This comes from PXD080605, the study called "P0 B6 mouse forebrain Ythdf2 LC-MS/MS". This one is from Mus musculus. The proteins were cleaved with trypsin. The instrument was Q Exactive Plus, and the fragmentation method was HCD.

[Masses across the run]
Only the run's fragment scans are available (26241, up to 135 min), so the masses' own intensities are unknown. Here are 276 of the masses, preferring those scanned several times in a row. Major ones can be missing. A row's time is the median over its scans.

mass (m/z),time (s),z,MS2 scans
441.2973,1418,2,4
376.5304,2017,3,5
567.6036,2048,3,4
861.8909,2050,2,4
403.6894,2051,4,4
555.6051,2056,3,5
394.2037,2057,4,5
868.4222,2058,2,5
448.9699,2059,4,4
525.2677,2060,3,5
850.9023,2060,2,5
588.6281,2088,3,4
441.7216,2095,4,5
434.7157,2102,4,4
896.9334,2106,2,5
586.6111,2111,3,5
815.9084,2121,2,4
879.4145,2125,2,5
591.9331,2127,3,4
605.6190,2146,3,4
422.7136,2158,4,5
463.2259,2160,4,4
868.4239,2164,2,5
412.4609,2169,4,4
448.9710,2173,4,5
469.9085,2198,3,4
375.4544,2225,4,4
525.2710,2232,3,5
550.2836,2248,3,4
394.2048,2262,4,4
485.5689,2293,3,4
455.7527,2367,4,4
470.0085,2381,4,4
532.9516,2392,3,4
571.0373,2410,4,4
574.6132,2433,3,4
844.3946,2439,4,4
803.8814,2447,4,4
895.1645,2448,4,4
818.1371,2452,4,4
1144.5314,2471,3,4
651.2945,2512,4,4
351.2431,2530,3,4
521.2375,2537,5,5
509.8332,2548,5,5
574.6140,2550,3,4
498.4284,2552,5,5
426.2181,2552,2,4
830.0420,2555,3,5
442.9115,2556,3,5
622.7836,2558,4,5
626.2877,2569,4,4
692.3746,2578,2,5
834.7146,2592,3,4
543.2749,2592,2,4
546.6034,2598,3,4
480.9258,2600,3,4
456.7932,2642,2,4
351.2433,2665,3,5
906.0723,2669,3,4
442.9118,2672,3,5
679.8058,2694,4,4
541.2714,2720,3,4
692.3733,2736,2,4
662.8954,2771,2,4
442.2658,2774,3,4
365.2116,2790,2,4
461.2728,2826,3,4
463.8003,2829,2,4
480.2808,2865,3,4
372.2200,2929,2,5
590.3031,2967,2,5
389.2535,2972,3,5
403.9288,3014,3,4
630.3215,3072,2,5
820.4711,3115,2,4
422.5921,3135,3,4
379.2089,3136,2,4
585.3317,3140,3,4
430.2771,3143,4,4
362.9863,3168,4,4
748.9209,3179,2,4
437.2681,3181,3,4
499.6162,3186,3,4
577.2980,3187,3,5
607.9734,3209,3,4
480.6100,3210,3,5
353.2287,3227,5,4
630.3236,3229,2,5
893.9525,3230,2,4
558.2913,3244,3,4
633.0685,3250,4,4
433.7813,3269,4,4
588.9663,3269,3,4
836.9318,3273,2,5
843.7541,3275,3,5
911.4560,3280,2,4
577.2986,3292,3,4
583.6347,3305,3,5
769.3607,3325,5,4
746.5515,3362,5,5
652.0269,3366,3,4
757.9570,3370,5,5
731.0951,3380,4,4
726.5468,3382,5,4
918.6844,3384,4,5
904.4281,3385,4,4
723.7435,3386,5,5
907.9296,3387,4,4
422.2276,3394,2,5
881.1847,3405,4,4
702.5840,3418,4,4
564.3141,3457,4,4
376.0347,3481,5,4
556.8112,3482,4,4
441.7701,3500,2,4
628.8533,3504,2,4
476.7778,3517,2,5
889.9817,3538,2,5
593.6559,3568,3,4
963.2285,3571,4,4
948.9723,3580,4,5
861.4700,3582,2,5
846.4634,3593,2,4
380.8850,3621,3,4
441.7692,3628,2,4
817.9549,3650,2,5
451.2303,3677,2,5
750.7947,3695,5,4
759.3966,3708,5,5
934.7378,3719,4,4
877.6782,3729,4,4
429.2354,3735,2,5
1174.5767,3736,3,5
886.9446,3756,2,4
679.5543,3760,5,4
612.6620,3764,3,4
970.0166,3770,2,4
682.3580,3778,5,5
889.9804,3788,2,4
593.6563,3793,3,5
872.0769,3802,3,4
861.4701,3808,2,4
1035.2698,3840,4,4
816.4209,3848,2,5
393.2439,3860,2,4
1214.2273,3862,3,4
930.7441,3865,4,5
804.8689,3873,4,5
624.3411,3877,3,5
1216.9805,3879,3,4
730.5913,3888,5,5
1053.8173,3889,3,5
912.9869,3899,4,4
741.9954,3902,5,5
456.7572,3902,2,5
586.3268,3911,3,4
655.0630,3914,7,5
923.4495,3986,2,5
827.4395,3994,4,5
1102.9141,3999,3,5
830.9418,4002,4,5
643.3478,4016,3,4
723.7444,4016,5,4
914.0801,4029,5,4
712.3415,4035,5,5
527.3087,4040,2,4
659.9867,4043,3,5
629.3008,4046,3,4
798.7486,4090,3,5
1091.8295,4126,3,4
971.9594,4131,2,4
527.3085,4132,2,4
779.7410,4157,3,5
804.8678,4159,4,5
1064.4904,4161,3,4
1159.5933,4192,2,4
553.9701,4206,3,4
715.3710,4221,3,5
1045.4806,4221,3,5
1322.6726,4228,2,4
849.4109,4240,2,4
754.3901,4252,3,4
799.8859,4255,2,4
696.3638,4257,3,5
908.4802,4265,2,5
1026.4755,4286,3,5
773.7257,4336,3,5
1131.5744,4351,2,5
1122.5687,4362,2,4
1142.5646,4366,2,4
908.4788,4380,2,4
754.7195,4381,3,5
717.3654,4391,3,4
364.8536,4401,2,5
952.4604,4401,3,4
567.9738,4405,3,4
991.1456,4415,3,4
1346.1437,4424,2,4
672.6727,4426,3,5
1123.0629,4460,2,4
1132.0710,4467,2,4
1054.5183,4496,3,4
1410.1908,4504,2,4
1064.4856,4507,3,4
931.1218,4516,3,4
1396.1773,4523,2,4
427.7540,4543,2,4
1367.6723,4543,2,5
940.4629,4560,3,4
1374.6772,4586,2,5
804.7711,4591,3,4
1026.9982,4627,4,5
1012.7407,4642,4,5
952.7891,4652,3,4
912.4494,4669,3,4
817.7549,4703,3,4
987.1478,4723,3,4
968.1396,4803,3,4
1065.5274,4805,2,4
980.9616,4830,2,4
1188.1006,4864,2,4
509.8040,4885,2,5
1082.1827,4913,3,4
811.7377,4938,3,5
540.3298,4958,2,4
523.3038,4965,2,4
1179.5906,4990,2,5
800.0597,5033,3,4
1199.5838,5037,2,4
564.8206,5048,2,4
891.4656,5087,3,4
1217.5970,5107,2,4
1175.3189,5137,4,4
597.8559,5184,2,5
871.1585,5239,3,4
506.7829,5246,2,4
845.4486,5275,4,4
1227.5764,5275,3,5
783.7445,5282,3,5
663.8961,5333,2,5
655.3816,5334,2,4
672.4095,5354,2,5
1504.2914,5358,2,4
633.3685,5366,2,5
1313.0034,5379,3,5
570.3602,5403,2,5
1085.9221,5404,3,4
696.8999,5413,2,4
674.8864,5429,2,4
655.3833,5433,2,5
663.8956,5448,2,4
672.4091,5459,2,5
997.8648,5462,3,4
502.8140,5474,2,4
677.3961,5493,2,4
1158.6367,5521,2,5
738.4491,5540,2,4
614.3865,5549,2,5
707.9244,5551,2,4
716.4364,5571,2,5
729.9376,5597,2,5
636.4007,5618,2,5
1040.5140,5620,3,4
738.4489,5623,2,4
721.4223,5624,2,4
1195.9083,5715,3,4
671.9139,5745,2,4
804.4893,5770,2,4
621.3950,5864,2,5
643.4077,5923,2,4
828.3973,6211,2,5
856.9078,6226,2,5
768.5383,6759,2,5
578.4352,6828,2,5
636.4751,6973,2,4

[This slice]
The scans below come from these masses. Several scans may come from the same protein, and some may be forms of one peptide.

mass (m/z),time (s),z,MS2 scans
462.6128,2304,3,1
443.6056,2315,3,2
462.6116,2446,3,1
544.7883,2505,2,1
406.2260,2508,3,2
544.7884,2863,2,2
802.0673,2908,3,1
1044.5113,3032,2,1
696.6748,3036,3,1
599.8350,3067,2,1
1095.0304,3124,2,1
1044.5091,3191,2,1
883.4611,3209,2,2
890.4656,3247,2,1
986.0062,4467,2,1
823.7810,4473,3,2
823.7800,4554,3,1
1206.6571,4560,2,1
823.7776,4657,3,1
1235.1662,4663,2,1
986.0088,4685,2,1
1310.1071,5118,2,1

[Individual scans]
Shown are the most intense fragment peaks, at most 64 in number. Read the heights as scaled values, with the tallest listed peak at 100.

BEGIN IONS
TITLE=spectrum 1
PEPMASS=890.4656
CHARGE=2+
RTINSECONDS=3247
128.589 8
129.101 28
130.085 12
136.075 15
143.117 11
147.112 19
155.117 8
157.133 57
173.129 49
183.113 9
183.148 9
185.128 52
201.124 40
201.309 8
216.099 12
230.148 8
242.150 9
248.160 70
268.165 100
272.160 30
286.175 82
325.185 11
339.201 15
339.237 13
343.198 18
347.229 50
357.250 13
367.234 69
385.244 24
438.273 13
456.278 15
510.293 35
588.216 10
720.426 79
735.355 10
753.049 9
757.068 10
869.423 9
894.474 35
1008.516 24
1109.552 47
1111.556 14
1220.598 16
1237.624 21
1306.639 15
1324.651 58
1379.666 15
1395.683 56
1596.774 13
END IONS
Explained peaks:
147.112,y1 +K
248.160,y2 +T
347.229,y3 +V
510.293,y4 +Y
720.426,y6 +PL
894.474,y7 +C[Propionamide]
1008.516,y8 +N
1109.552,y9 +T
1237.624,y10 +Q
1324.651,y11 +S
1395.683,y12 +A
185.128,b2 +AI
286.175,b3 +T
385.244,b4 +V
456.278,b5 +A
129.101,y1-H2O
130.085,y1-NH3
230.148,y2-H2O
1220.598,y10-NH3
1306.639,y11-H2O
268.165,b3-H2O
367.234,b4-H2O
438.273,b5-H2O
157.133,a2
357.250,a4
173.129,internal TV-CO
183.113,internal TV-H2O
201.124,internal TV
216.099,internal SQ
272.160,internal TVA
136.075,imm(Y)
Candidates, best first: {"AITVASQTNC[Propionamide]PLYVTK": "high"}
From: Dihydropyrimidinase-related protein 3 (Dpysl3, Q62188)

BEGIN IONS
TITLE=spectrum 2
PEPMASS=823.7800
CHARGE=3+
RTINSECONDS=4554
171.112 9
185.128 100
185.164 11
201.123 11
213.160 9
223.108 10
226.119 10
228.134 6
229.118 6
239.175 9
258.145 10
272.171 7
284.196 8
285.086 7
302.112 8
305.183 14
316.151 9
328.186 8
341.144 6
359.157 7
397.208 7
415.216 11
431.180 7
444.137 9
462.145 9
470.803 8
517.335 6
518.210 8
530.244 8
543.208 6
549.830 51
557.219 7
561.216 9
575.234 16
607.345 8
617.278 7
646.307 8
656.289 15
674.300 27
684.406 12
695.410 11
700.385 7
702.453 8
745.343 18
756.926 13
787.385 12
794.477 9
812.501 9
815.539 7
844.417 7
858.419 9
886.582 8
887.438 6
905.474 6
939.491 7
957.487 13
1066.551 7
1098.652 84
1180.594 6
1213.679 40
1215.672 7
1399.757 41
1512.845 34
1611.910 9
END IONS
Explained peaks:
305.183,y3 +SAK
517.335,y5 +IV
702.453,y6 +K[Carbamidomethyl]
815.539,y7 +L
886.582,y8 +A
1098.652,y10 +PD
549.830,y10++
1213.679,y11 +D
607.345,y11++
1399.757,y12 +W
700.385,y12++
1512.845,y13 +I
756.926,y13++
1611.910,y14 +V
185.128,b2 +IA
284.196,b3 +V
745.343,b8
858.419,b9 +L
957.487,b10 +V
201.123,y2-NH3
939.491,b10-H2O
171.112,internal AV
185.164,internal LV-CO
213.160,internal LV
228.134,internal AVG
229.118,internal DL
258.145,internal VSA
302.112,internal WD
316.151,internal SDL
328.186,internal DLV
359.157,internal VGSD
397.208,internal PDAL
415.216,internal SDLV
431.180,internal DSDL
695.410,internal PDALK[Carbamidomethyl]I
Candidates, best first: {"IAVGSDSDLVIWDPDALK[Carbamidomethyl]IVSAK": "high"}
From: Dihydropyrimidinase-related protein 3 (Dpysl3, Q62188)

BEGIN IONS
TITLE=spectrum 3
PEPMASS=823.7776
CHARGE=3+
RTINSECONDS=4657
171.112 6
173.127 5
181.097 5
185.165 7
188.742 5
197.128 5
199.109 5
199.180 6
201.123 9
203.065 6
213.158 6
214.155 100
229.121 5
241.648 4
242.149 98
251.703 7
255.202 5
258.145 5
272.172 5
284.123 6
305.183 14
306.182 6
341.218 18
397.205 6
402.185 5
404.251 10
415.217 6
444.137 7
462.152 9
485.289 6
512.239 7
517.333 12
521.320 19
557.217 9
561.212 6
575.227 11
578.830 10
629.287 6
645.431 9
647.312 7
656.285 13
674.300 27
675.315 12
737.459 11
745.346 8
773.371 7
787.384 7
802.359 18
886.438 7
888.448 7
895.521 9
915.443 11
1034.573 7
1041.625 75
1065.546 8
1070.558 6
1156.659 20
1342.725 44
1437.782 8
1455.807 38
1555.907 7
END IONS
Explained peaks:
305.183,y3 +SAK
404.251,y4 +V
517.333,y5 +I
645.431,y6 +K
1041.625,y10
521.320,y10++
1156.659,y11 +D
578.830,y11++
1342.725,y12 +W
1455.807,y13 +I
171.112,b1 +[Carbamidomethyl]-I
242.149,b2 +A
341.218,b3 +V
802.359,b8
915.443,b9 +L
201.123,y2-NH3
214.155,a2
185.165,internal LV-CO
203.065,internal SD
213.158,internal LV
258.145,internal VSA
284.123,internal PDA
397.205,internal PDAL
415.217,internal SDLV
Candidates, best first: {"[Carbamidomethyl]-IAVGSDSDLVIWDPDALKIVSAK": "high"}
From: Dihydropyrimidinase-related protein 3 (Dpysl3, Q62188)

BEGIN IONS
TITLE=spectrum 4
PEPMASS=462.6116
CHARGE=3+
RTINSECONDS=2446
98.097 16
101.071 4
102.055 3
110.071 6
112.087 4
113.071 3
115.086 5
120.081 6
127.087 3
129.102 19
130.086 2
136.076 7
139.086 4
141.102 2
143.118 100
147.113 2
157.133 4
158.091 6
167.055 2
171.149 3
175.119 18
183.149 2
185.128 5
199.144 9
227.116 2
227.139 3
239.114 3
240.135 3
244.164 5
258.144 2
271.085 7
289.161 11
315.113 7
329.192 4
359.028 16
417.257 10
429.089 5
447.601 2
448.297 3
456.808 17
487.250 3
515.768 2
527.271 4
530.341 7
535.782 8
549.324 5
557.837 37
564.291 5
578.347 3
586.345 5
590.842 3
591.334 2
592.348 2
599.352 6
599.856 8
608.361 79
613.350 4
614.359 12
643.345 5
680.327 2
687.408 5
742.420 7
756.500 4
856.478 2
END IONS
Explained peaks:
175.119,y1 +R
289.161,y3 +GG
417.257,y4 +K
530.341,y5 +I
456.808,y8++ +RLL
557.837,y10++ +SD
608.361,y11++ +T
158.091,y1-NH3
448.297,y8-NH3++
549.324,y10-NH3++
599.352,y11-H2O++
143.118,a1
244.164,a2
112.087,imm(R-NH3)
599.856,y11-H2O++ isotope
Candidates, best first: {"[Carbamidomethyl]-ITSDRLLIKGGR": "high"}
From: Dihydropyrimidinase-related protein 3 (Dpysl3, Q62188)

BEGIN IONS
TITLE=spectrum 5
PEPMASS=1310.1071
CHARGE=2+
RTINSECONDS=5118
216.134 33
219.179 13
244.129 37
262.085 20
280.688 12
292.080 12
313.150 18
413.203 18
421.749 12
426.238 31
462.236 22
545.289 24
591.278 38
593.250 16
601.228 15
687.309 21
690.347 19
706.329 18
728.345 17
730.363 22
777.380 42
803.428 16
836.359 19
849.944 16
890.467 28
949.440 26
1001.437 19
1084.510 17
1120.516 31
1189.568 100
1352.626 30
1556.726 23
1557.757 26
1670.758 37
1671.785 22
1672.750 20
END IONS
Explained peaks:
462.236,y3 +WEK
591.278,y4 +E
690.347,y5 +V
777.380,y6 +S
890.467,y7 +I
1189.568,y10 +PSD
1352.626,y11 +Y
1556.726,y13 +GF
1670.758,y14 +N
244.129,b2 +[Carbamidomethyl]-SV
545.289,b5 +SLT
836.359,b7 +C[Carbamidomethyl]M
949.440,b8 +I
1120.516,b10 +NG
313.150,b3-H2O
426.238,b4-H2O
687.309,b6-H2O
216.134,a2
262.085,internal TC[Carbamidomethyl]
292.080,internal C[Carbamidomethyl]M
413.203,internal PSDI
Candidates, best first: {"[Carbamidomethyl]-SVSLTC[Carbamidomethyl]MINGFYPSDISVEWEK": "moderate"}

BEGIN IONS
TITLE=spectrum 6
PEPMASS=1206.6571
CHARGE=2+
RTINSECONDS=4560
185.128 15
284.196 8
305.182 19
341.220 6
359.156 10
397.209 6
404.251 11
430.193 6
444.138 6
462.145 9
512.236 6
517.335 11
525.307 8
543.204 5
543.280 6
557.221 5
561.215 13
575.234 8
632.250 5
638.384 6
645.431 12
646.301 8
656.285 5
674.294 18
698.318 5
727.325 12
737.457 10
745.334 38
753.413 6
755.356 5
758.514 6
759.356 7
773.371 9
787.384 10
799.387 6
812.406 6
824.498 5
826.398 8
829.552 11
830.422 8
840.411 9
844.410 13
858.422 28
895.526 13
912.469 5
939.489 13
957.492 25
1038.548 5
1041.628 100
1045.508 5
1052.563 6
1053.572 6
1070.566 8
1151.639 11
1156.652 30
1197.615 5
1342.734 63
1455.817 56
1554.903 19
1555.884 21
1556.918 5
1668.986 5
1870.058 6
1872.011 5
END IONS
Against scan 3, the neutral mass is about 57.01 Da lighter. Shared peaks include scan 3's y3, y4, y5, y6, y10, y11, y12 and y13. Moved by the same mass: scan 3's b8 to 745.334, b9 to 858.422.
Explained peaks:
305.182,y3 +SAK
404.251,y4 +V
517.335,y5 +I
645.431,y6 +K
758.514,y7 +L
829.552,y8 +A
1041.628,y10 +PD
1156.652,y11 +D
1342.734,y12 +W
1455.817,y13 +I
1554.903,y14 +V
1870.058,y17 +SDL
185.128,b2 +IA
284.196,b3 +V
341.220,b4 +G
543.280,b6 +SD
745.334,b8 +SD
858.422,b9 +L
957.492,b10 +V
1070.566,b11 +I
727.325,b8-H2O
840.411,b9-H2O
939.489,b10-H2O
1052.563,b11-H2O
830.422,a9
359.156,internal VGSD
397.209,internal PDAL
525.307,internal PDALK
638.384,internal PDALKI
1053.572,b11-H2O isotope
Candidates, best first: {"IAVGSDSDLVIWDPDALKIVSAK": "very high"}
From: Dihydropyrimidinase-related protein 3 (Dpysl3, Q62188)

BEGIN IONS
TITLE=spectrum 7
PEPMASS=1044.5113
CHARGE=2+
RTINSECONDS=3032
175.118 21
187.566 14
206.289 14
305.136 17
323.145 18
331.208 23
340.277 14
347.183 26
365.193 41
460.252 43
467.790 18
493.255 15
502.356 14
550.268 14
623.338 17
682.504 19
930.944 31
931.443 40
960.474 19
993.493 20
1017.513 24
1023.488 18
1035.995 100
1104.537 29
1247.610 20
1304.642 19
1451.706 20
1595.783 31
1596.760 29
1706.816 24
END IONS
Explained peaks:
175.118,y1 +R
331.208,y3 +GV
460.252,y4 +E
960.474,y8
1104.537,y10 +SG
1304.642,y12 +SL
1451.706,y13 +F
930.944,y17++
365.193,b3 +NLH
493.255,b4 +Q
347.183,b3-H2O
1035.995,precursor-NH3++
931.443,y17++ isotope
Candidates, best first: {"NLHQSGFSLSGTQVD[Carbamidomethyl]EGVR": "low"}
From: Dihydropyrimidinase-related protein 3 (Dpysl3, Q62188), if the peptide is right

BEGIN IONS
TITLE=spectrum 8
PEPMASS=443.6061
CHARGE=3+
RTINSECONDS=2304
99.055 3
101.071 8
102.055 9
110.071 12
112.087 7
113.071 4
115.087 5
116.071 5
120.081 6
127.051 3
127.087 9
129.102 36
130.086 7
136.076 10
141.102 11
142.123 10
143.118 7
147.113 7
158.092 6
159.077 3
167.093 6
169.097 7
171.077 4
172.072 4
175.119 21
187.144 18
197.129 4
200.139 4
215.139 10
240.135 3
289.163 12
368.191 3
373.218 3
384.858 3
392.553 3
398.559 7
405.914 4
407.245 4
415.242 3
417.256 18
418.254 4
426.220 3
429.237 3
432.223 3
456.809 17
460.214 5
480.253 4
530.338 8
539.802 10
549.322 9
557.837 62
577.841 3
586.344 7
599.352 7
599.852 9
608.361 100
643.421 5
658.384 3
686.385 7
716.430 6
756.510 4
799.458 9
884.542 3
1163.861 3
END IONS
Relative to scan 4, this peptide measures about 57.02 Da lighter. The peaks in common include that scan's y1, y3, y4, y5, y8++, y10++ and y11++.
Explained peaks:
175.119,y1 +R
289.163,y3 +GG
417.256,y4 +K
530.338,y5 +I
643.421,y6 +L
756.510,y7 +L
456.809,y8++ +R
557.837,y10++ +SD
608.361,y11++ +T
215.139,b2 +IT
686.385,b6
799.458,b7 +L
577.841,b11++
158.092,y1-NH3
549.322,y10-NH3++
599.352,y11-H2O++
599.852,y11-NH3++
197.129,b2-H2O
187.144,a2
658.384,a6
460.214,internal TSDR
112.087,imm(R-NH3)
Candidates, best first: {"ITSDRLLIKGGR": "very high"}
From: Dihydropyrimidinase-related protein 3 (Dpysl3, Q62188)

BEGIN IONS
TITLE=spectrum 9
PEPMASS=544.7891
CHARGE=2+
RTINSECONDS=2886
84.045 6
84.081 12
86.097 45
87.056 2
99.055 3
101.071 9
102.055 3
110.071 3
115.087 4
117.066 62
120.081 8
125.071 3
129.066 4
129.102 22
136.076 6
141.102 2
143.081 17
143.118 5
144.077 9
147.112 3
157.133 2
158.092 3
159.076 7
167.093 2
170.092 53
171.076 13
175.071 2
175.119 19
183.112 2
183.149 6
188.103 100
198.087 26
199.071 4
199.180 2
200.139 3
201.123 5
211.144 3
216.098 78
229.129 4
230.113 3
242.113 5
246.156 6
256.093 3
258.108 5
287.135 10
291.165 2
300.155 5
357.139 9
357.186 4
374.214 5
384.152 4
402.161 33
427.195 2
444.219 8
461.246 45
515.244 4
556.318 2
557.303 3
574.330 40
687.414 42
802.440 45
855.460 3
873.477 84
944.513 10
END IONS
Explained peaks:
175.119,y1 +R
246.156,y2 +A
374.214,y3 +Q
461.246,y4 +S
574.330,y5 +I
687.414,y6 +L
802.440,y7 +D
873.477,y8 +A
944.513,y9 +A
216.098,b2 +[Carbamidomethyl]-SA
287.135,b3 +A
402.161,b4 +D
515.244,b5 +L
158.092,y1-NH3
229.129,y2-NH3
357.186,y3-NH3
444.219,y4-NH3
556.318,y5-H2O
557.303,y5-NH3
855.460,y8-H2O
198.087,b2-H2O
384.152,b4-H2O
117.066,a1
188.103,a2
115.087,internal AA-CO
143.081,internal AA
183.112,internal IS-H2O
201.123,internal IS
258.108,internal AAD
300.155,internal ADL
84.045,imm(Q-NH3)
86.097,imm(L/I)
101.071,imm(Q)
Candidates, best first: {"[Carbamidomethyl]-SAADLISQAR": "high"}
From: Dihydropyrimidinase-related protein 3 (Dpysl3, Q62188)

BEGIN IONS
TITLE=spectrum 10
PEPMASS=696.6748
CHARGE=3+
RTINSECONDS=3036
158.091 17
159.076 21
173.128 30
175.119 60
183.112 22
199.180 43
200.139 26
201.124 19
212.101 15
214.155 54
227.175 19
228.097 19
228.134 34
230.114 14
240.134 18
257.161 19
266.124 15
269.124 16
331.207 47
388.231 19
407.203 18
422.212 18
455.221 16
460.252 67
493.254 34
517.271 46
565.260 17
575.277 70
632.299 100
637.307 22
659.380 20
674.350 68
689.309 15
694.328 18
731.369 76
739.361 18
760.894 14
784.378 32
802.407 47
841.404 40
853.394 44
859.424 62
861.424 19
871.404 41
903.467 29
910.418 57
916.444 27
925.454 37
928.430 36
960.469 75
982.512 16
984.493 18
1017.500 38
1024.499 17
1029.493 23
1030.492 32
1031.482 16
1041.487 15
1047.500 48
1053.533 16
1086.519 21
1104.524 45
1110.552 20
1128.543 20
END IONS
Explained peaks:
175.119,y1 +R
331.207,y3 +GV
517.271,y4 +E[Carbamidomethyl]
632.299,y5 +D
731.369,y6 +V
859.424,y7 +Q
960.469,y8 +T
1017.500,y9 +G
1104.524,y10 +S
575.277,y16+++
228.134,b2 +NL
493.254,b4 +HQ
637.307,b6 +SG
784.378,b7 +F
871.404,b8 +S
984.493,b9 +L
1128.543,b11 +SG
158.091,y1-NH3
257.161,y2-NH3
841.404,y7-H2O
1086.519,y10-H2O
853.394,b8-H2O
1110.552,b11-H2O
200.139,a2
159.076,internal GT
173.128,internal SL-CO
183.112,internal SL-H2O
201.124,internal SL
212.101,internal TQ-H2O
230.114,internal TQ
266.124,internal HQ
Candidates, best first: {"NLHQSGFSLSGTQVDE[Carbamidomethyl]GVR": "very low", "NLHQSGFSLSGTQVD[Carbamidomethyl]EGVR": "very low", "NLH[Carbamidomethyl]QSGFSLSGTQVDEGVR": "very low"}
The site of the modification is ambiguous.
From: Dihydropyrimidinase-related protein 3 (Dpysl3, Q62188), if the peptide is right

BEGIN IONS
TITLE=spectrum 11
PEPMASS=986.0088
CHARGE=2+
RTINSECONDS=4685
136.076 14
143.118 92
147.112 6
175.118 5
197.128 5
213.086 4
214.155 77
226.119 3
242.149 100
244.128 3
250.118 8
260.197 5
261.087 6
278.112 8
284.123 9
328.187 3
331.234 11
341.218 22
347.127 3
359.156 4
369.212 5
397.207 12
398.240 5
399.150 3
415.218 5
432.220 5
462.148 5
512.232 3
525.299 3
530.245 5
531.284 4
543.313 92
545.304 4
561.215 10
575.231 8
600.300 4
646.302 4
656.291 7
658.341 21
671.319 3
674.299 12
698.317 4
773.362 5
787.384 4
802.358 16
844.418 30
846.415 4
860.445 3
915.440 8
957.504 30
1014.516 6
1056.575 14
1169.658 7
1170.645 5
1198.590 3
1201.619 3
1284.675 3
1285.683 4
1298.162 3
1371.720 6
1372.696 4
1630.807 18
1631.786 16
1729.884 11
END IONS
Compared with scan 3, this peptide measures about 498.31 Da lighter. The peaks in common include scan 3's b2, b3, b8 and b9. Shifted by that mass: scan 3's y10 to 543.313 (y5 here), y11 to 658.341 (y6 here), y12 to 844.418 (y7 here), y13 to 957.504 (y8 here).
Explained peaks:
147.112,y1 +K
260.197,y2 +L
331.234,y3 +A
543.313,y5 +PD
658.341,y6 +D
844.418,y7 +W
957.504,y8 +I
1056.575,y9 +V
1169.658,y10 +L
1284.675,y11 +D
1371.720,y12 +S
787.384,y14++ +SD
1630.807,y15 +G
1729.884,y16 +V
242.149,b2 +[Carbamidomethyl]-IA
341.218,b3 +V
398.240,b4 +G
600.300,b6 +SD
802.358,b8 +SD
915.440,b9 +L
1014.516,b10 +V
525.299,y5-H2O
143.118,a1
214.155,a2
213.086,internal DP
226.119,internal VGS-H2O
244.128,internal VGS
284.123,internal PDA
328.187,internal DLV
359.156,internal VGSD
397.207,internal PDAL
399.150,internal DPDA
415.218,internal SDLV
1285.683,y11 isotope
Candidates, best first: {"[Carbamidomethyl]-IAVGSDSDLVIWDPDALK": "moderate"}
From: Dihydropyrimidinase-related protein 3 (Dpysl3, Q62188), if the peptide is right

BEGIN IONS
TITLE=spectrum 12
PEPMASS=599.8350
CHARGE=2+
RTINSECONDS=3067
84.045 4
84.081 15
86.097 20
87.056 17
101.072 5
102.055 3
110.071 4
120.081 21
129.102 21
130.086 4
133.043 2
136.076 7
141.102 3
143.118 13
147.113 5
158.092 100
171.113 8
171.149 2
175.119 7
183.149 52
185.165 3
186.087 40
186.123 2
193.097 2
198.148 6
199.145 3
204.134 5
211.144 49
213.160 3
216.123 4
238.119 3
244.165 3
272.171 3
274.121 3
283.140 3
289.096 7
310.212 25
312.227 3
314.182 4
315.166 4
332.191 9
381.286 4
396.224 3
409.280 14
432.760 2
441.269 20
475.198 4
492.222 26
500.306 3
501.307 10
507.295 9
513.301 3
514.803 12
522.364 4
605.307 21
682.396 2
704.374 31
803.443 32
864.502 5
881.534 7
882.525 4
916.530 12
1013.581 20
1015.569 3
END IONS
Explained peaks:
147.113,y1 +K
204.134,y2 +G
332.191,y3 +Q
492.222,y4 +C[Carbamidomethyl]
605.307,y5 +I
704.374,y6 +V
803.443,y7 +V
916.530,y8 +L
1013.581,y9 +P
507.295,y9++
186.087,b2 +[Carbamidomethyl]-GA
283.140,b3 +P
396.224,b4 +L
129.102,y1-H2O
130.086,y1-NH3
186.123,y2-H2O
314.182,y3-H2O
315.166,y3-NH3
475.198,y4-NH3
87.056,a1
158.092,a2
171.149,internal VV-CO
183.149,internal PL-CO
185.165,internal LV-CO
199.145,internal VV
211.144,internal PL
213.160,internal LV
274.121,internal IC[Carbamidomethyl]
289.096,internal C[Carbamidomethyl]Q
310.212,internal PLV
312.227,internal LVV
409.280,internal PLVV
522.364,internal PLVVI
682.396,internal PLVVIC[Carbamidomethyl]
84.045,imm(Q-NH3)
84.081,imm(K-NH3)
86.097,imm(L/I)
101.072,imm(Q)
133.043,imm(C(cam))
Candidates, best first: {"[Carbamidomethyl]-GAPLVVIC[Carbamidomethyl]QGK": "moderate"}
From: Dihydropyrimidinase-related protein 3 (Dpysl3, Q62188), if the peptide is right

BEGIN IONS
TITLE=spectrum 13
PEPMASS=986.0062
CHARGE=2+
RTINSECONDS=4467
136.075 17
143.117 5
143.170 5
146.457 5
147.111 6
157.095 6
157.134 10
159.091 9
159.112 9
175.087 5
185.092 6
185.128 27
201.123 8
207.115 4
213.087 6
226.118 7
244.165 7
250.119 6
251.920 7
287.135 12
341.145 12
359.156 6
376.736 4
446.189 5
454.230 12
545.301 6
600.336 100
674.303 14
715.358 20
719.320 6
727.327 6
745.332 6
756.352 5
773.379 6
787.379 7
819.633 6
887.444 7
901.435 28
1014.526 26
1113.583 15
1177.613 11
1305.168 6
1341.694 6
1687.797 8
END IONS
Against scan 6, this peptide measures about 441.30 Da lighter. Recurring here: scan 6's b2 and b8. Shifted by that mass: scan 6's y10 to 600.336 (y5 here), y11 to 715.358 (y6 here), y12 to 901.435 (y7 here), y13 to 1014.526 (y8 here), y14 to 1113.583 (y9 here).
Explained peaks:
147.111,y1 +K
600.336,y5
715.358,y6 +D
901.435,y7 +W
1014.526,y8 +I
1113.583,y9 +V
1341.694,y11 +DL
1687.797,y15
185.128,b2 +IA
745.332,b8
727.327,b8-H2O
157.134,a2
157.095,internal VG
185.092,internal DP-CO
213.087,internal DP
341.145,internal PD[Carbamidomethyl]A
359.156,internal VGSD
454.230,internal PD[Carbamidomethyl]AL
159.091,imm(W)
Candidates, best first: {"IAVGSDSDLVIWDPD[Carbamidomethyl]ALK": "moderate"}
From: Dihydropyrimidinase-related protein 3 (Dpysl3, Q62188), if the peptide is right

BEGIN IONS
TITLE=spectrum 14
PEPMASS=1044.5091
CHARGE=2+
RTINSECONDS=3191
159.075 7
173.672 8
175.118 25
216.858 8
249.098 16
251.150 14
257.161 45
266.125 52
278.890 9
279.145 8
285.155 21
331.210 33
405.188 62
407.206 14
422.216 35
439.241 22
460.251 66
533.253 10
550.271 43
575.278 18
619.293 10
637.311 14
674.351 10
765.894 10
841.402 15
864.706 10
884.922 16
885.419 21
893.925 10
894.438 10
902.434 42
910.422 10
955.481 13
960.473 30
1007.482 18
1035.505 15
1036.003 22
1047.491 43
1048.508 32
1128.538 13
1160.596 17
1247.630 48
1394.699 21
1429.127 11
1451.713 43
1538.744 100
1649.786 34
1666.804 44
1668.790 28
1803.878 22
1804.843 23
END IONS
Explained peaks:
175.118,y1 +R
331.210,y3 +GV
460.251,y4 +E
575.278,y5 +D
674.351,y6 +V
960.473,y9 +GTQ
1047.491,y10 +S
1160.596,y11 +L
1247.630,y12 +S
1394.699,y13 +F
1451.713,y14 +G
1538.744,y15 +S
1666.804,y16 +Q
1803.878,y17 +H
902.434,y17++
285.155,b2 +[Carbamidomethyl]-NL
422.216,b3 +H
550.271,b4 +Q
637.311,b5 +S
841.402,b7 +GF
1128.538,b10 +SLS
1649.786,y16-NH3
893.925,y17-NH3++
405.188,b3-NH3
533.253,b4-NH3
619.293,b5-H2O
910.422,b8-H2O
257.161,a2
1035.505,precursor-H2O++
1036.003,precursor-NH3++
159.075,internal GT
251.150,internal LH
266.125,internal HQ
Candidates, best first: {"[Carbamidomethyl]-NLHQSGFSLSGTQVDEGVR": "moderate"}
From: Dihydropyrimidinase-related protein 3 (Dpysl3, Q62188), if the peptide is right

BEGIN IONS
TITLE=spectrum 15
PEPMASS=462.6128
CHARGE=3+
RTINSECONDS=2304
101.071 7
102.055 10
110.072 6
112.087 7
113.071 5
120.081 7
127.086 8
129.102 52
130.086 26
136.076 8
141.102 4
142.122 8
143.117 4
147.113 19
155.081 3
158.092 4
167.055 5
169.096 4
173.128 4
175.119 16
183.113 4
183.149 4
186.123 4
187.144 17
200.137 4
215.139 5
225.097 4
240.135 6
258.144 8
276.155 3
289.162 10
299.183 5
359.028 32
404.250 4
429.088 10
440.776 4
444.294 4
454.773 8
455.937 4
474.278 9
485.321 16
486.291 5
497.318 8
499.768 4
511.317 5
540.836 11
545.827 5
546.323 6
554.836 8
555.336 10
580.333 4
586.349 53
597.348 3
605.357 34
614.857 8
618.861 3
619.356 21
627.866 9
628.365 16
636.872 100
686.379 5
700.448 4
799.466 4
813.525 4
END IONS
Against scan 8, this peptide measures about 57.02 Da heavier. Shared peaks include that scan's b2, b6, b7, y1 and y3. Moved by the same mass, divided by the ion's charge: scan 8's y4 to 474.278, y6 to 700.448, y7 to 813.525, y8++ to 485.321, y10++ to 586.349.
Explained peaks:
175.119,y1 +R
289.162,y3 +GG
474.278,y4 +K[Carbamidomethyl]
700.448,y6 +LI
813.525,y7 +L
485.321,y8++ +R
586.349,y10++ +SD
636.872,y11++ +T
215.139,b2 +IT
686.379,b6
799.466,b7 +L
158.092,y1-NH3
627.866,y11-H2O++
628.365,y11-NH3++
597.348,b11-H2O++
187.144,a2
112.087,imm(R-NH3)
Candidates, best first: {"ITSDRLLIK[Carbamidomethyl]GGR": "moderate"}
From: Dihydropyrimidinase-related protein 3 (Dpysl3, Q62188), if the peptide is right

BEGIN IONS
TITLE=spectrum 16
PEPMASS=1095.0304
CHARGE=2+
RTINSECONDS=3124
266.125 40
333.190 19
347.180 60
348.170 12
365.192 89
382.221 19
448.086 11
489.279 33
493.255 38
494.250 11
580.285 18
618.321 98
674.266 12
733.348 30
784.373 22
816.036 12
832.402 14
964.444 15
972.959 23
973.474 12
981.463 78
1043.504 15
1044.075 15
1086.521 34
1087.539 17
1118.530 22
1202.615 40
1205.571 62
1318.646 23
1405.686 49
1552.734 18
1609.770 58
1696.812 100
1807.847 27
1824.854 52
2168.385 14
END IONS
Explained peaks:
333.190,y3 +RSA
489.279,y5 +GV
618.321,y6 +E
733.348,y7 +D
832.402,y8 +V
1118.530,y11 +GTQ
1205.571,y12 +S
1318.646,y13 +L
1405.686,y14 +S
1552.734,y15 +F
1609.770,y16 +G
1696.812,y17 +S
1824.854,y18 +Q
981.463,y19++ +H
365.192,b3 +NLH
493.255,b4 +Q
580.285,b5 +S
784.373,b7 +GF
1043.504,y10-H2O
1807.847,y18-NH3
972.959,y19-NH3++
347.180,b3-H2O
348.170,b3-NH3
1086.521,precursor-NH3++
266.125,internal HQ
Candidates, best first: {"NLHQSGFSLSGTQVDEGVRSA": "very high"}
From: Dihydropyrimidinase-related protein 3 (Dpysl3, Q62188)

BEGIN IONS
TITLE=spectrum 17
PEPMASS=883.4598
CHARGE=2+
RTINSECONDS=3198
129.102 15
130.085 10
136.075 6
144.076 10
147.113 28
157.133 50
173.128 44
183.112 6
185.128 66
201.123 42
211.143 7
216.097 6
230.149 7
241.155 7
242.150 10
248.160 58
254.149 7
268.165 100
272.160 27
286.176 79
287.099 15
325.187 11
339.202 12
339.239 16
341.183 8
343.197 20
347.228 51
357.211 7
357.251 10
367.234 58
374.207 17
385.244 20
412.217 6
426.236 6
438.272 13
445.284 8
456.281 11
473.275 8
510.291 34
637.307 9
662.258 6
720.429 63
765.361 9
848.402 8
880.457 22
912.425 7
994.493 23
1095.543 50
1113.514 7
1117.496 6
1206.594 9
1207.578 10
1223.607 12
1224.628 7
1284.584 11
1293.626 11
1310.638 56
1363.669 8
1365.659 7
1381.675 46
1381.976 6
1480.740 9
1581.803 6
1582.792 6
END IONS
Against scan 1, this peptide measures about 14.01 Da lighter. Recurring here: that scan's b3, b4, b5, y1, y2, y3, y4 and y6. Moved by the same mass: scan 1's y7 to 880.457, y8 to 994.493, y9 to 1095.543, y10 to 1223.607, y11 to 1310.638.
Explained peaks:
147.113,y1 +K
248.160,y2 +T
347.228,y3 +V
510.291,y4 +Y
720.429,y6 +PL
880.457,y7 +C[Carbamidomethyl]
994.493,y8 +N
1095.543,y9 +T
1223.607,y10 +Q
1310.638,y11 +S
1381.675,y12 +A
1480.740,y13 +V
1581.803,y14 +T
185.128,b2 +AI
286.176,b3 +T
385.244,b4 +V
456.281,b5 +A
129.102,y1-H2O
130.085,y1-NH3
230.149,y2-H2O
1363.669,y12-H2O
268.165,b3-H2O
367.234,b4-H2O
438.272,b5-H2O
157.133,a2
357.251,a4
173.128,internal TV-CO
183.112,internal TV-H2O
201.123,internal TV
211.143,internal PL
216.097,internal SQ
254.149,internal TVA-H2O
272.160,internal TVA
374.207,internal PLY
473.275,internal PLYV
136.075,imm(Y)
1582.792,y14 isotope
Candidates, best first: {"AITVASQTNC[Carbamidomethyl]PLYVTK": "very high"}
From: Dihydropyrimidinase-related protein 3 (Dpysl3, Q62188)

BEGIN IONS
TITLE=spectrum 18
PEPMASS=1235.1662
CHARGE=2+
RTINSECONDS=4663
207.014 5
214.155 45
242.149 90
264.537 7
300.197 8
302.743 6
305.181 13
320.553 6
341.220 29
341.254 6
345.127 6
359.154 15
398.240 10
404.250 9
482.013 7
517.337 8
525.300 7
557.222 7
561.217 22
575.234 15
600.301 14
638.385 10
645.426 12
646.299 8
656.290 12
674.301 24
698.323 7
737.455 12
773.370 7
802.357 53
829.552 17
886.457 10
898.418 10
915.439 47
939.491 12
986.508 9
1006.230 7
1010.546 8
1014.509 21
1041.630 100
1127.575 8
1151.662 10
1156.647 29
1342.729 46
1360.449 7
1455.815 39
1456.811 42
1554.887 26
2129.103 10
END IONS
The same neutral mass as scan 3, in a different charge state and at about the same time. The peaks in common include that scan's y3, y4, y5, y6, y10, y11, y12 and y13.
Explained peaks:
305.181,y3 +SAK
404.250,y4 +V
517.337,y5 +I
645.426,y6 +K
829.552,y8 +AL
1041.630,y10 +PD
1156.647,y11 +D
1342.729,y12 +W
1455.815,y13 +I
1554.887,y14 +V
2129.103,y20
242.149,b2 +[Carbamidomethyl]-IA
341.220,b3 +V
398.240,b4 +G
600.301,b6 +SD
802.357,b8 +SD
915.439,b9 +L
1014.509,b10 +V
1127.575,b11 +I
214.155,a2
986.508,a10
341.254,internal KIV
359.154,internal VGSD
525.300,internal PDALK
638.385,internal PDALKI
1456.811,y13 isotope
Candidates, best first: {"[Carbamidomethyl]-IAVGSDSDLVIWDPDALKIVSAK": "moderate"}
From: Dihydropyrimidinase-related protein 3 (Dpysl3, Q62188), if the peptide is right

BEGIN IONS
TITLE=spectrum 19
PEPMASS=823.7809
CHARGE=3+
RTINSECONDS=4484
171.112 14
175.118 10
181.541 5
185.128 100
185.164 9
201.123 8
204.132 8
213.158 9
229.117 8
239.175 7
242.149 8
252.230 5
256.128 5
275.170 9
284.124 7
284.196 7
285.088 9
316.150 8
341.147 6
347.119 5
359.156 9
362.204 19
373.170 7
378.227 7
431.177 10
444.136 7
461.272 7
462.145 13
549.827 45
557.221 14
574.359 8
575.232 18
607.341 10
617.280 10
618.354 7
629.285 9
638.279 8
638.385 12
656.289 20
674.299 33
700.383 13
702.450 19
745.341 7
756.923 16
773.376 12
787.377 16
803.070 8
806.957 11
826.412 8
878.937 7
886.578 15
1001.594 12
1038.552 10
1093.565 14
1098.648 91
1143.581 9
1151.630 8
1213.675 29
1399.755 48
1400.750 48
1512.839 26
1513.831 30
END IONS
Explained peaks: no ion series assigned
Candidates, best first: no peptide assigned

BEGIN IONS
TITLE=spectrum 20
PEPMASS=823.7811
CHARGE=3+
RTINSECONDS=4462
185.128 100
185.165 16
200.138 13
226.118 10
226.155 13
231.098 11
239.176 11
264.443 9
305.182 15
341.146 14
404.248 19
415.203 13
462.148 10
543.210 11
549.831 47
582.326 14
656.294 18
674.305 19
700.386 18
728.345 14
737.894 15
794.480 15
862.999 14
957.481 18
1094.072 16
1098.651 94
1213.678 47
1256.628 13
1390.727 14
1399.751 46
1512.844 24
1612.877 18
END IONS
Explained peaks:
305.182,y3 +SAK
404.248,y4 +V
1098.651,y10
549.831,y10++
1213.678,y11 +D
1399.751,y12 +W
700.386,y12++
1512.844,y13 +I
862.999,y15++ +LV
185.128,b2 +IA
957.481,b10
1256.628,b12 +IW
200.138,y2-H2O
341.146,internal PD[Carbamidomethyl]A
582.326,internal PD[Carbamidomethyl]ALK
Candidates, best first: {"IAVGSDSDLVIWDPD[Carbamidomethyl]ALKIVSAK": "very low", "IAVGSDSDLVIWDPDALK[Carbamidomethyl]IVSAK": "very low"}
The site of the modification is ambiguous.
From: Dihydropyrimidinase-related protein 3 (Dpysl3, Q62188), if the peptide is right

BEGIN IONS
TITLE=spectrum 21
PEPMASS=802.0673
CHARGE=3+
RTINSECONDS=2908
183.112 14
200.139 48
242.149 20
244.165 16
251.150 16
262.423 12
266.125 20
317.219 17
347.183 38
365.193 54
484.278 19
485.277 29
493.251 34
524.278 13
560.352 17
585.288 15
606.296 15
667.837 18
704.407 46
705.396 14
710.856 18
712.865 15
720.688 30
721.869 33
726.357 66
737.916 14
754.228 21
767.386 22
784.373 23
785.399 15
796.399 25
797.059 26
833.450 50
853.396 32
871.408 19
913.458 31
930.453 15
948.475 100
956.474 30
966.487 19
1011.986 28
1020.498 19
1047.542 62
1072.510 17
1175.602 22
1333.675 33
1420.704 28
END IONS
Relative to scan 16, this peptide measures about 215.13 Da heavier. Shared peaks include that scan's b3, b4 and b7. Shifted by that mass: scan 16's y5 to 704.407 (y7 here), y6 to 833.450 (y8 here), y7 to 948.475 (y9 here), y8 to 1047.542 (y10 here), y11 to 1333.675 (y13 here).
Explained peaks:
704.407,y7
833.450,y8 +E
948.475,y9 +D
1047.542,y10 +V
524.278,y10++
1175.602,y11 +Q
1333.675,y13 +GT
1420.704,y14 +S
710.856,y14++
956.474,y19++
1020.498,y20++ +Q
726.357,y21+++ +H
365.193,b3 +NLH
493.251,b4 +Q
784.373,b7 +SGF
871.408,b8 +S
930.453,y9-H2O
1011.986,y20-NH3++
347.183,b3-H2O
853.396,b8-H2O
966.487,b9-H2O
606.296,b12-H2O++
200.139,a2
796.399,precursor-NH3+++
251.150,internal LH
266.125,internal HQ
Candidates, best first: {"NLHQSGFSLSGTQVDEGVRSASK": "very high"}
From: Dihydropyrimidinase-related protein 3 (Dpysl3, Q62188)

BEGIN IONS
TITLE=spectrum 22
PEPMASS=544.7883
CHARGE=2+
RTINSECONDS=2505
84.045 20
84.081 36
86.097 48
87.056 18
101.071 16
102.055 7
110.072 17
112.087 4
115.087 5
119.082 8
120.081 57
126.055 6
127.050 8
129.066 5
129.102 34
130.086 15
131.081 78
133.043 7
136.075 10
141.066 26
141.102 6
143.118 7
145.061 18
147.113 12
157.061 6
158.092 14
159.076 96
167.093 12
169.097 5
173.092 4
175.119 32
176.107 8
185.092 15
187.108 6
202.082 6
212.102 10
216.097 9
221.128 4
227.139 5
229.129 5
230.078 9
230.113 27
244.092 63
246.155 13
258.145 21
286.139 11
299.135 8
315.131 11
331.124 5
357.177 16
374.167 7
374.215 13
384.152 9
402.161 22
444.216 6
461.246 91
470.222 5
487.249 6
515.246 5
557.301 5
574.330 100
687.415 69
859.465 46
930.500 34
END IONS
The same precursor as scan 9, but 6 min earlier. A modification may sit on another residue here, which would move the fragments between the two sites. Shared peaks include scan 9's b4, b5, y1, y2, y3, y4, y5 and y6.
Explained peaks:
175.119,y1 +R
246.155,y2 +A
374.215,y3 +Q
461.246,y4 +S
574.330,y5 +I
687.415,y6 +L
859.465,y7 +D[Carbamidomethyl]
930.500,y8 +A
159.076,b2 +SA
230.113,b3 +A
402.161,b4 +D[Carbamidomethyl]
515.246,b5 +L
158.092,y1-NH3
229.129,y2-NH3
444.216,y4-NH3
557.301,y5-NH3
141.066,b2-H2O
212.102,b3-H2O
384.152,b4-H2O
131.081,a2
374.167,a4
487.249,a5
216.097,internal SQ
244.092,internal AD[Carbamidomethyl]
258.145,internal D[Carbamidomethyl]L-CO
286.139,internal D[Carbamidomethyl]L
315.131,internal AAD[Carbamidomethyl]
357.177,internal AD[Carbamidomethyl]L
84.045,imm(Q-NH3)
86.097,imm(L/I)
101.071,imm(Q)
112.087,imm(R-NH3)
Candidates, best first: {"SAAD[Carbamidomethyl]LISQAR": "high"}
From: Dihydropyrimidinase-related protein 3 (Dpysl3, Q62188)

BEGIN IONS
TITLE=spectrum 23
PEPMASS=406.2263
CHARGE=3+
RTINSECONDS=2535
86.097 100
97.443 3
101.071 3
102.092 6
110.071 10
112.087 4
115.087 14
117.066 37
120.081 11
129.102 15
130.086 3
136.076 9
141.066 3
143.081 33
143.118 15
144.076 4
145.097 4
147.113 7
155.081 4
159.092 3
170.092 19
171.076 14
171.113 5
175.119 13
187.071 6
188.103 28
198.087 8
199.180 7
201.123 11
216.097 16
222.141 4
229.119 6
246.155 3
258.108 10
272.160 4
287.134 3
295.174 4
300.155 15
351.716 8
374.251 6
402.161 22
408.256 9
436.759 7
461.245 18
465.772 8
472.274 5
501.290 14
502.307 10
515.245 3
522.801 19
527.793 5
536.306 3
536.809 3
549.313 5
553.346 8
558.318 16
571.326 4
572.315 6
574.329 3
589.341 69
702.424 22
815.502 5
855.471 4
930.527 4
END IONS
Relative to scan 9, the neutral mass is about 128.09 Da heavier. Shared peaks include scan 9's b2, b3, b4 and b5. Moved by the same mass: that scan's y2 to 374.251 (y3 here), y3 to 502.307 (y4 here), y4 to 589.341 (y5 here), y5 to 702.424 (y6 here), y6 to 815.502 (y7 here).
Explained peaks:
147.113,y1 +K
374.251,y3 +AR
502.307,y4 +Q
589.341,y5 +S
295.174,y5++
702.424,y6 +I
351.716,y6++
815.502,y7 +L
408.256,y7++
930.527,y8 +D
465.772,y8++
501.290,y9++ +A
536.809,y10++ +A
216.097,b2 +[Carbamidomethyl]-SA
287.134,b3 +A
402.161,b4 +D
515.245,b5 +L
129.102,y1-H2O
130.086,y1-NH3
571.326,y5-H2O
572.315,y5-NH3
198.087,b2-H2O
117.066,a1
188.103,a2
115.087,internal AA-CO
143.081,internal AA
187.071,internal AD
201.123,internal IS
229.119,internal DL
258.108,internal AAD
300.155,internal ADL
86.097,imm(L/I)
101.071,imm(Q)
112.087,imm(R-NH3)
Candidates, best first: {"[Carbamidomethyl]-SAADLISQARK": "high"}
From: Dihydropyrimidinase-related protein 3 (Dpysl3, Q62188)

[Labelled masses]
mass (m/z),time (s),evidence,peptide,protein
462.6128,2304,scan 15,ITSDRLLIK[Carbamidomethyl]GGR (uncertain),"Dpysl3, if the peptide is right"
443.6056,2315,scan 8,ITSDRLLIKGGR,Dpysl3
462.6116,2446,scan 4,[Carbamidomethyl]-ITSDRLLIKGGR,Dpysl3
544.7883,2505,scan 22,SAAD[Carbamidomethyl]LISQAR,Dpysl3
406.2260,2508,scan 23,[Carbamidomethyl]-SAADLISQARK,Dpysl3
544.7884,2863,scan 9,[Carbamidomethyl]-SAADLISQAR,Dpysl3
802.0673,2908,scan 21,NLHQSGFSLSGTQVDEGVRSASK,Dpysl3
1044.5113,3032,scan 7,NLHQSGFSLSGTQVD[Carbamidomethyl]EGVR (uncertain),"Dpysl3, if the peptide is right"
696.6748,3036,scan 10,NLHQSGFSLSGTQVDE[Carbamidomethyl]GVR (only a guess),"Dpysl3, if the peptide is right"
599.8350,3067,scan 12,[Carbamidomethyl]-GAPLVVIC[Carbamidomethyl]QGK (uncertain),"Dpysl3, if the peptide is right"
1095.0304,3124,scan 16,NLHQSGFSLSGTQVDEGVRSA,Dpysl3
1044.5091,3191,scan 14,[Carbamidomethyl]-NLHQSGFSLSGTQVDEGVR (uncertain),"Dpysl3, if the peptide is right"
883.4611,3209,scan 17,AITVASQTNC[Carbamidomethyl]PLYVTK,Dpysl3
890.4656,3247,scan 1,AITVASQTNC[Propionamide]PLYVTK,Dpysl3
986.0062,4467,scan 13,IAVGSDSDLVIWDPD[Carbamidomethyl]ALK (uncertain),"Dpysl3, if the peptide is right"
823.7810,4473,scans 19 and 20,IAVGSDSDLVIWDPD[Carbamidomethyl]ALKIVSAK (only a guess),"Dpysl3, if the peptide is right"
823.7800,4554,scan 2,IAVGSDSDLVIWDPDALK[Carbamidomethyl]IVSAK,Dpysl3
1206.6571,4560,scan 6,IAVGSDSDLVIWDPDALKIVSAK,Dpysl3
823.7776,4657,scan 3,[Carbamidomethyl]-IAVGSDSDLVIWDPDALKIVSAK,Dpysl3
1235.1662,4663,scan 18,[Carbamidomethyl]-IAVGSDSDLVIWDPDALKIVSAK (uncertain),"Dpysl3, if the peptide is right"
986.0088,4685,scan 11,[Carbamidomethyl]-IAVGSDSDLVIWDPDALK (uncertain),"Dpysl3, if the peptide is right"
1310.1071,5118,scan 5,[Carbamidomethyl]-SVSLTC[Carbamidomethyl]MINGFYPSDISVEWEK (uncertain),-

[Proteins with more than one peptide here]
- Scans 1, 2, 3, 4, 6, 8, 9, 16, 17, 21, 22 and 23: 7 peptides of Dihydropyrimidinase-related protein 3 (Dpysl3, Q62188). These scans cover residues 12-23, 239-254, 259-269, 401-423 and 532-554 of its 570 residues. Scans 7, 10, 11, 12, 13, 14, 15, 18 and 20 may belong here too.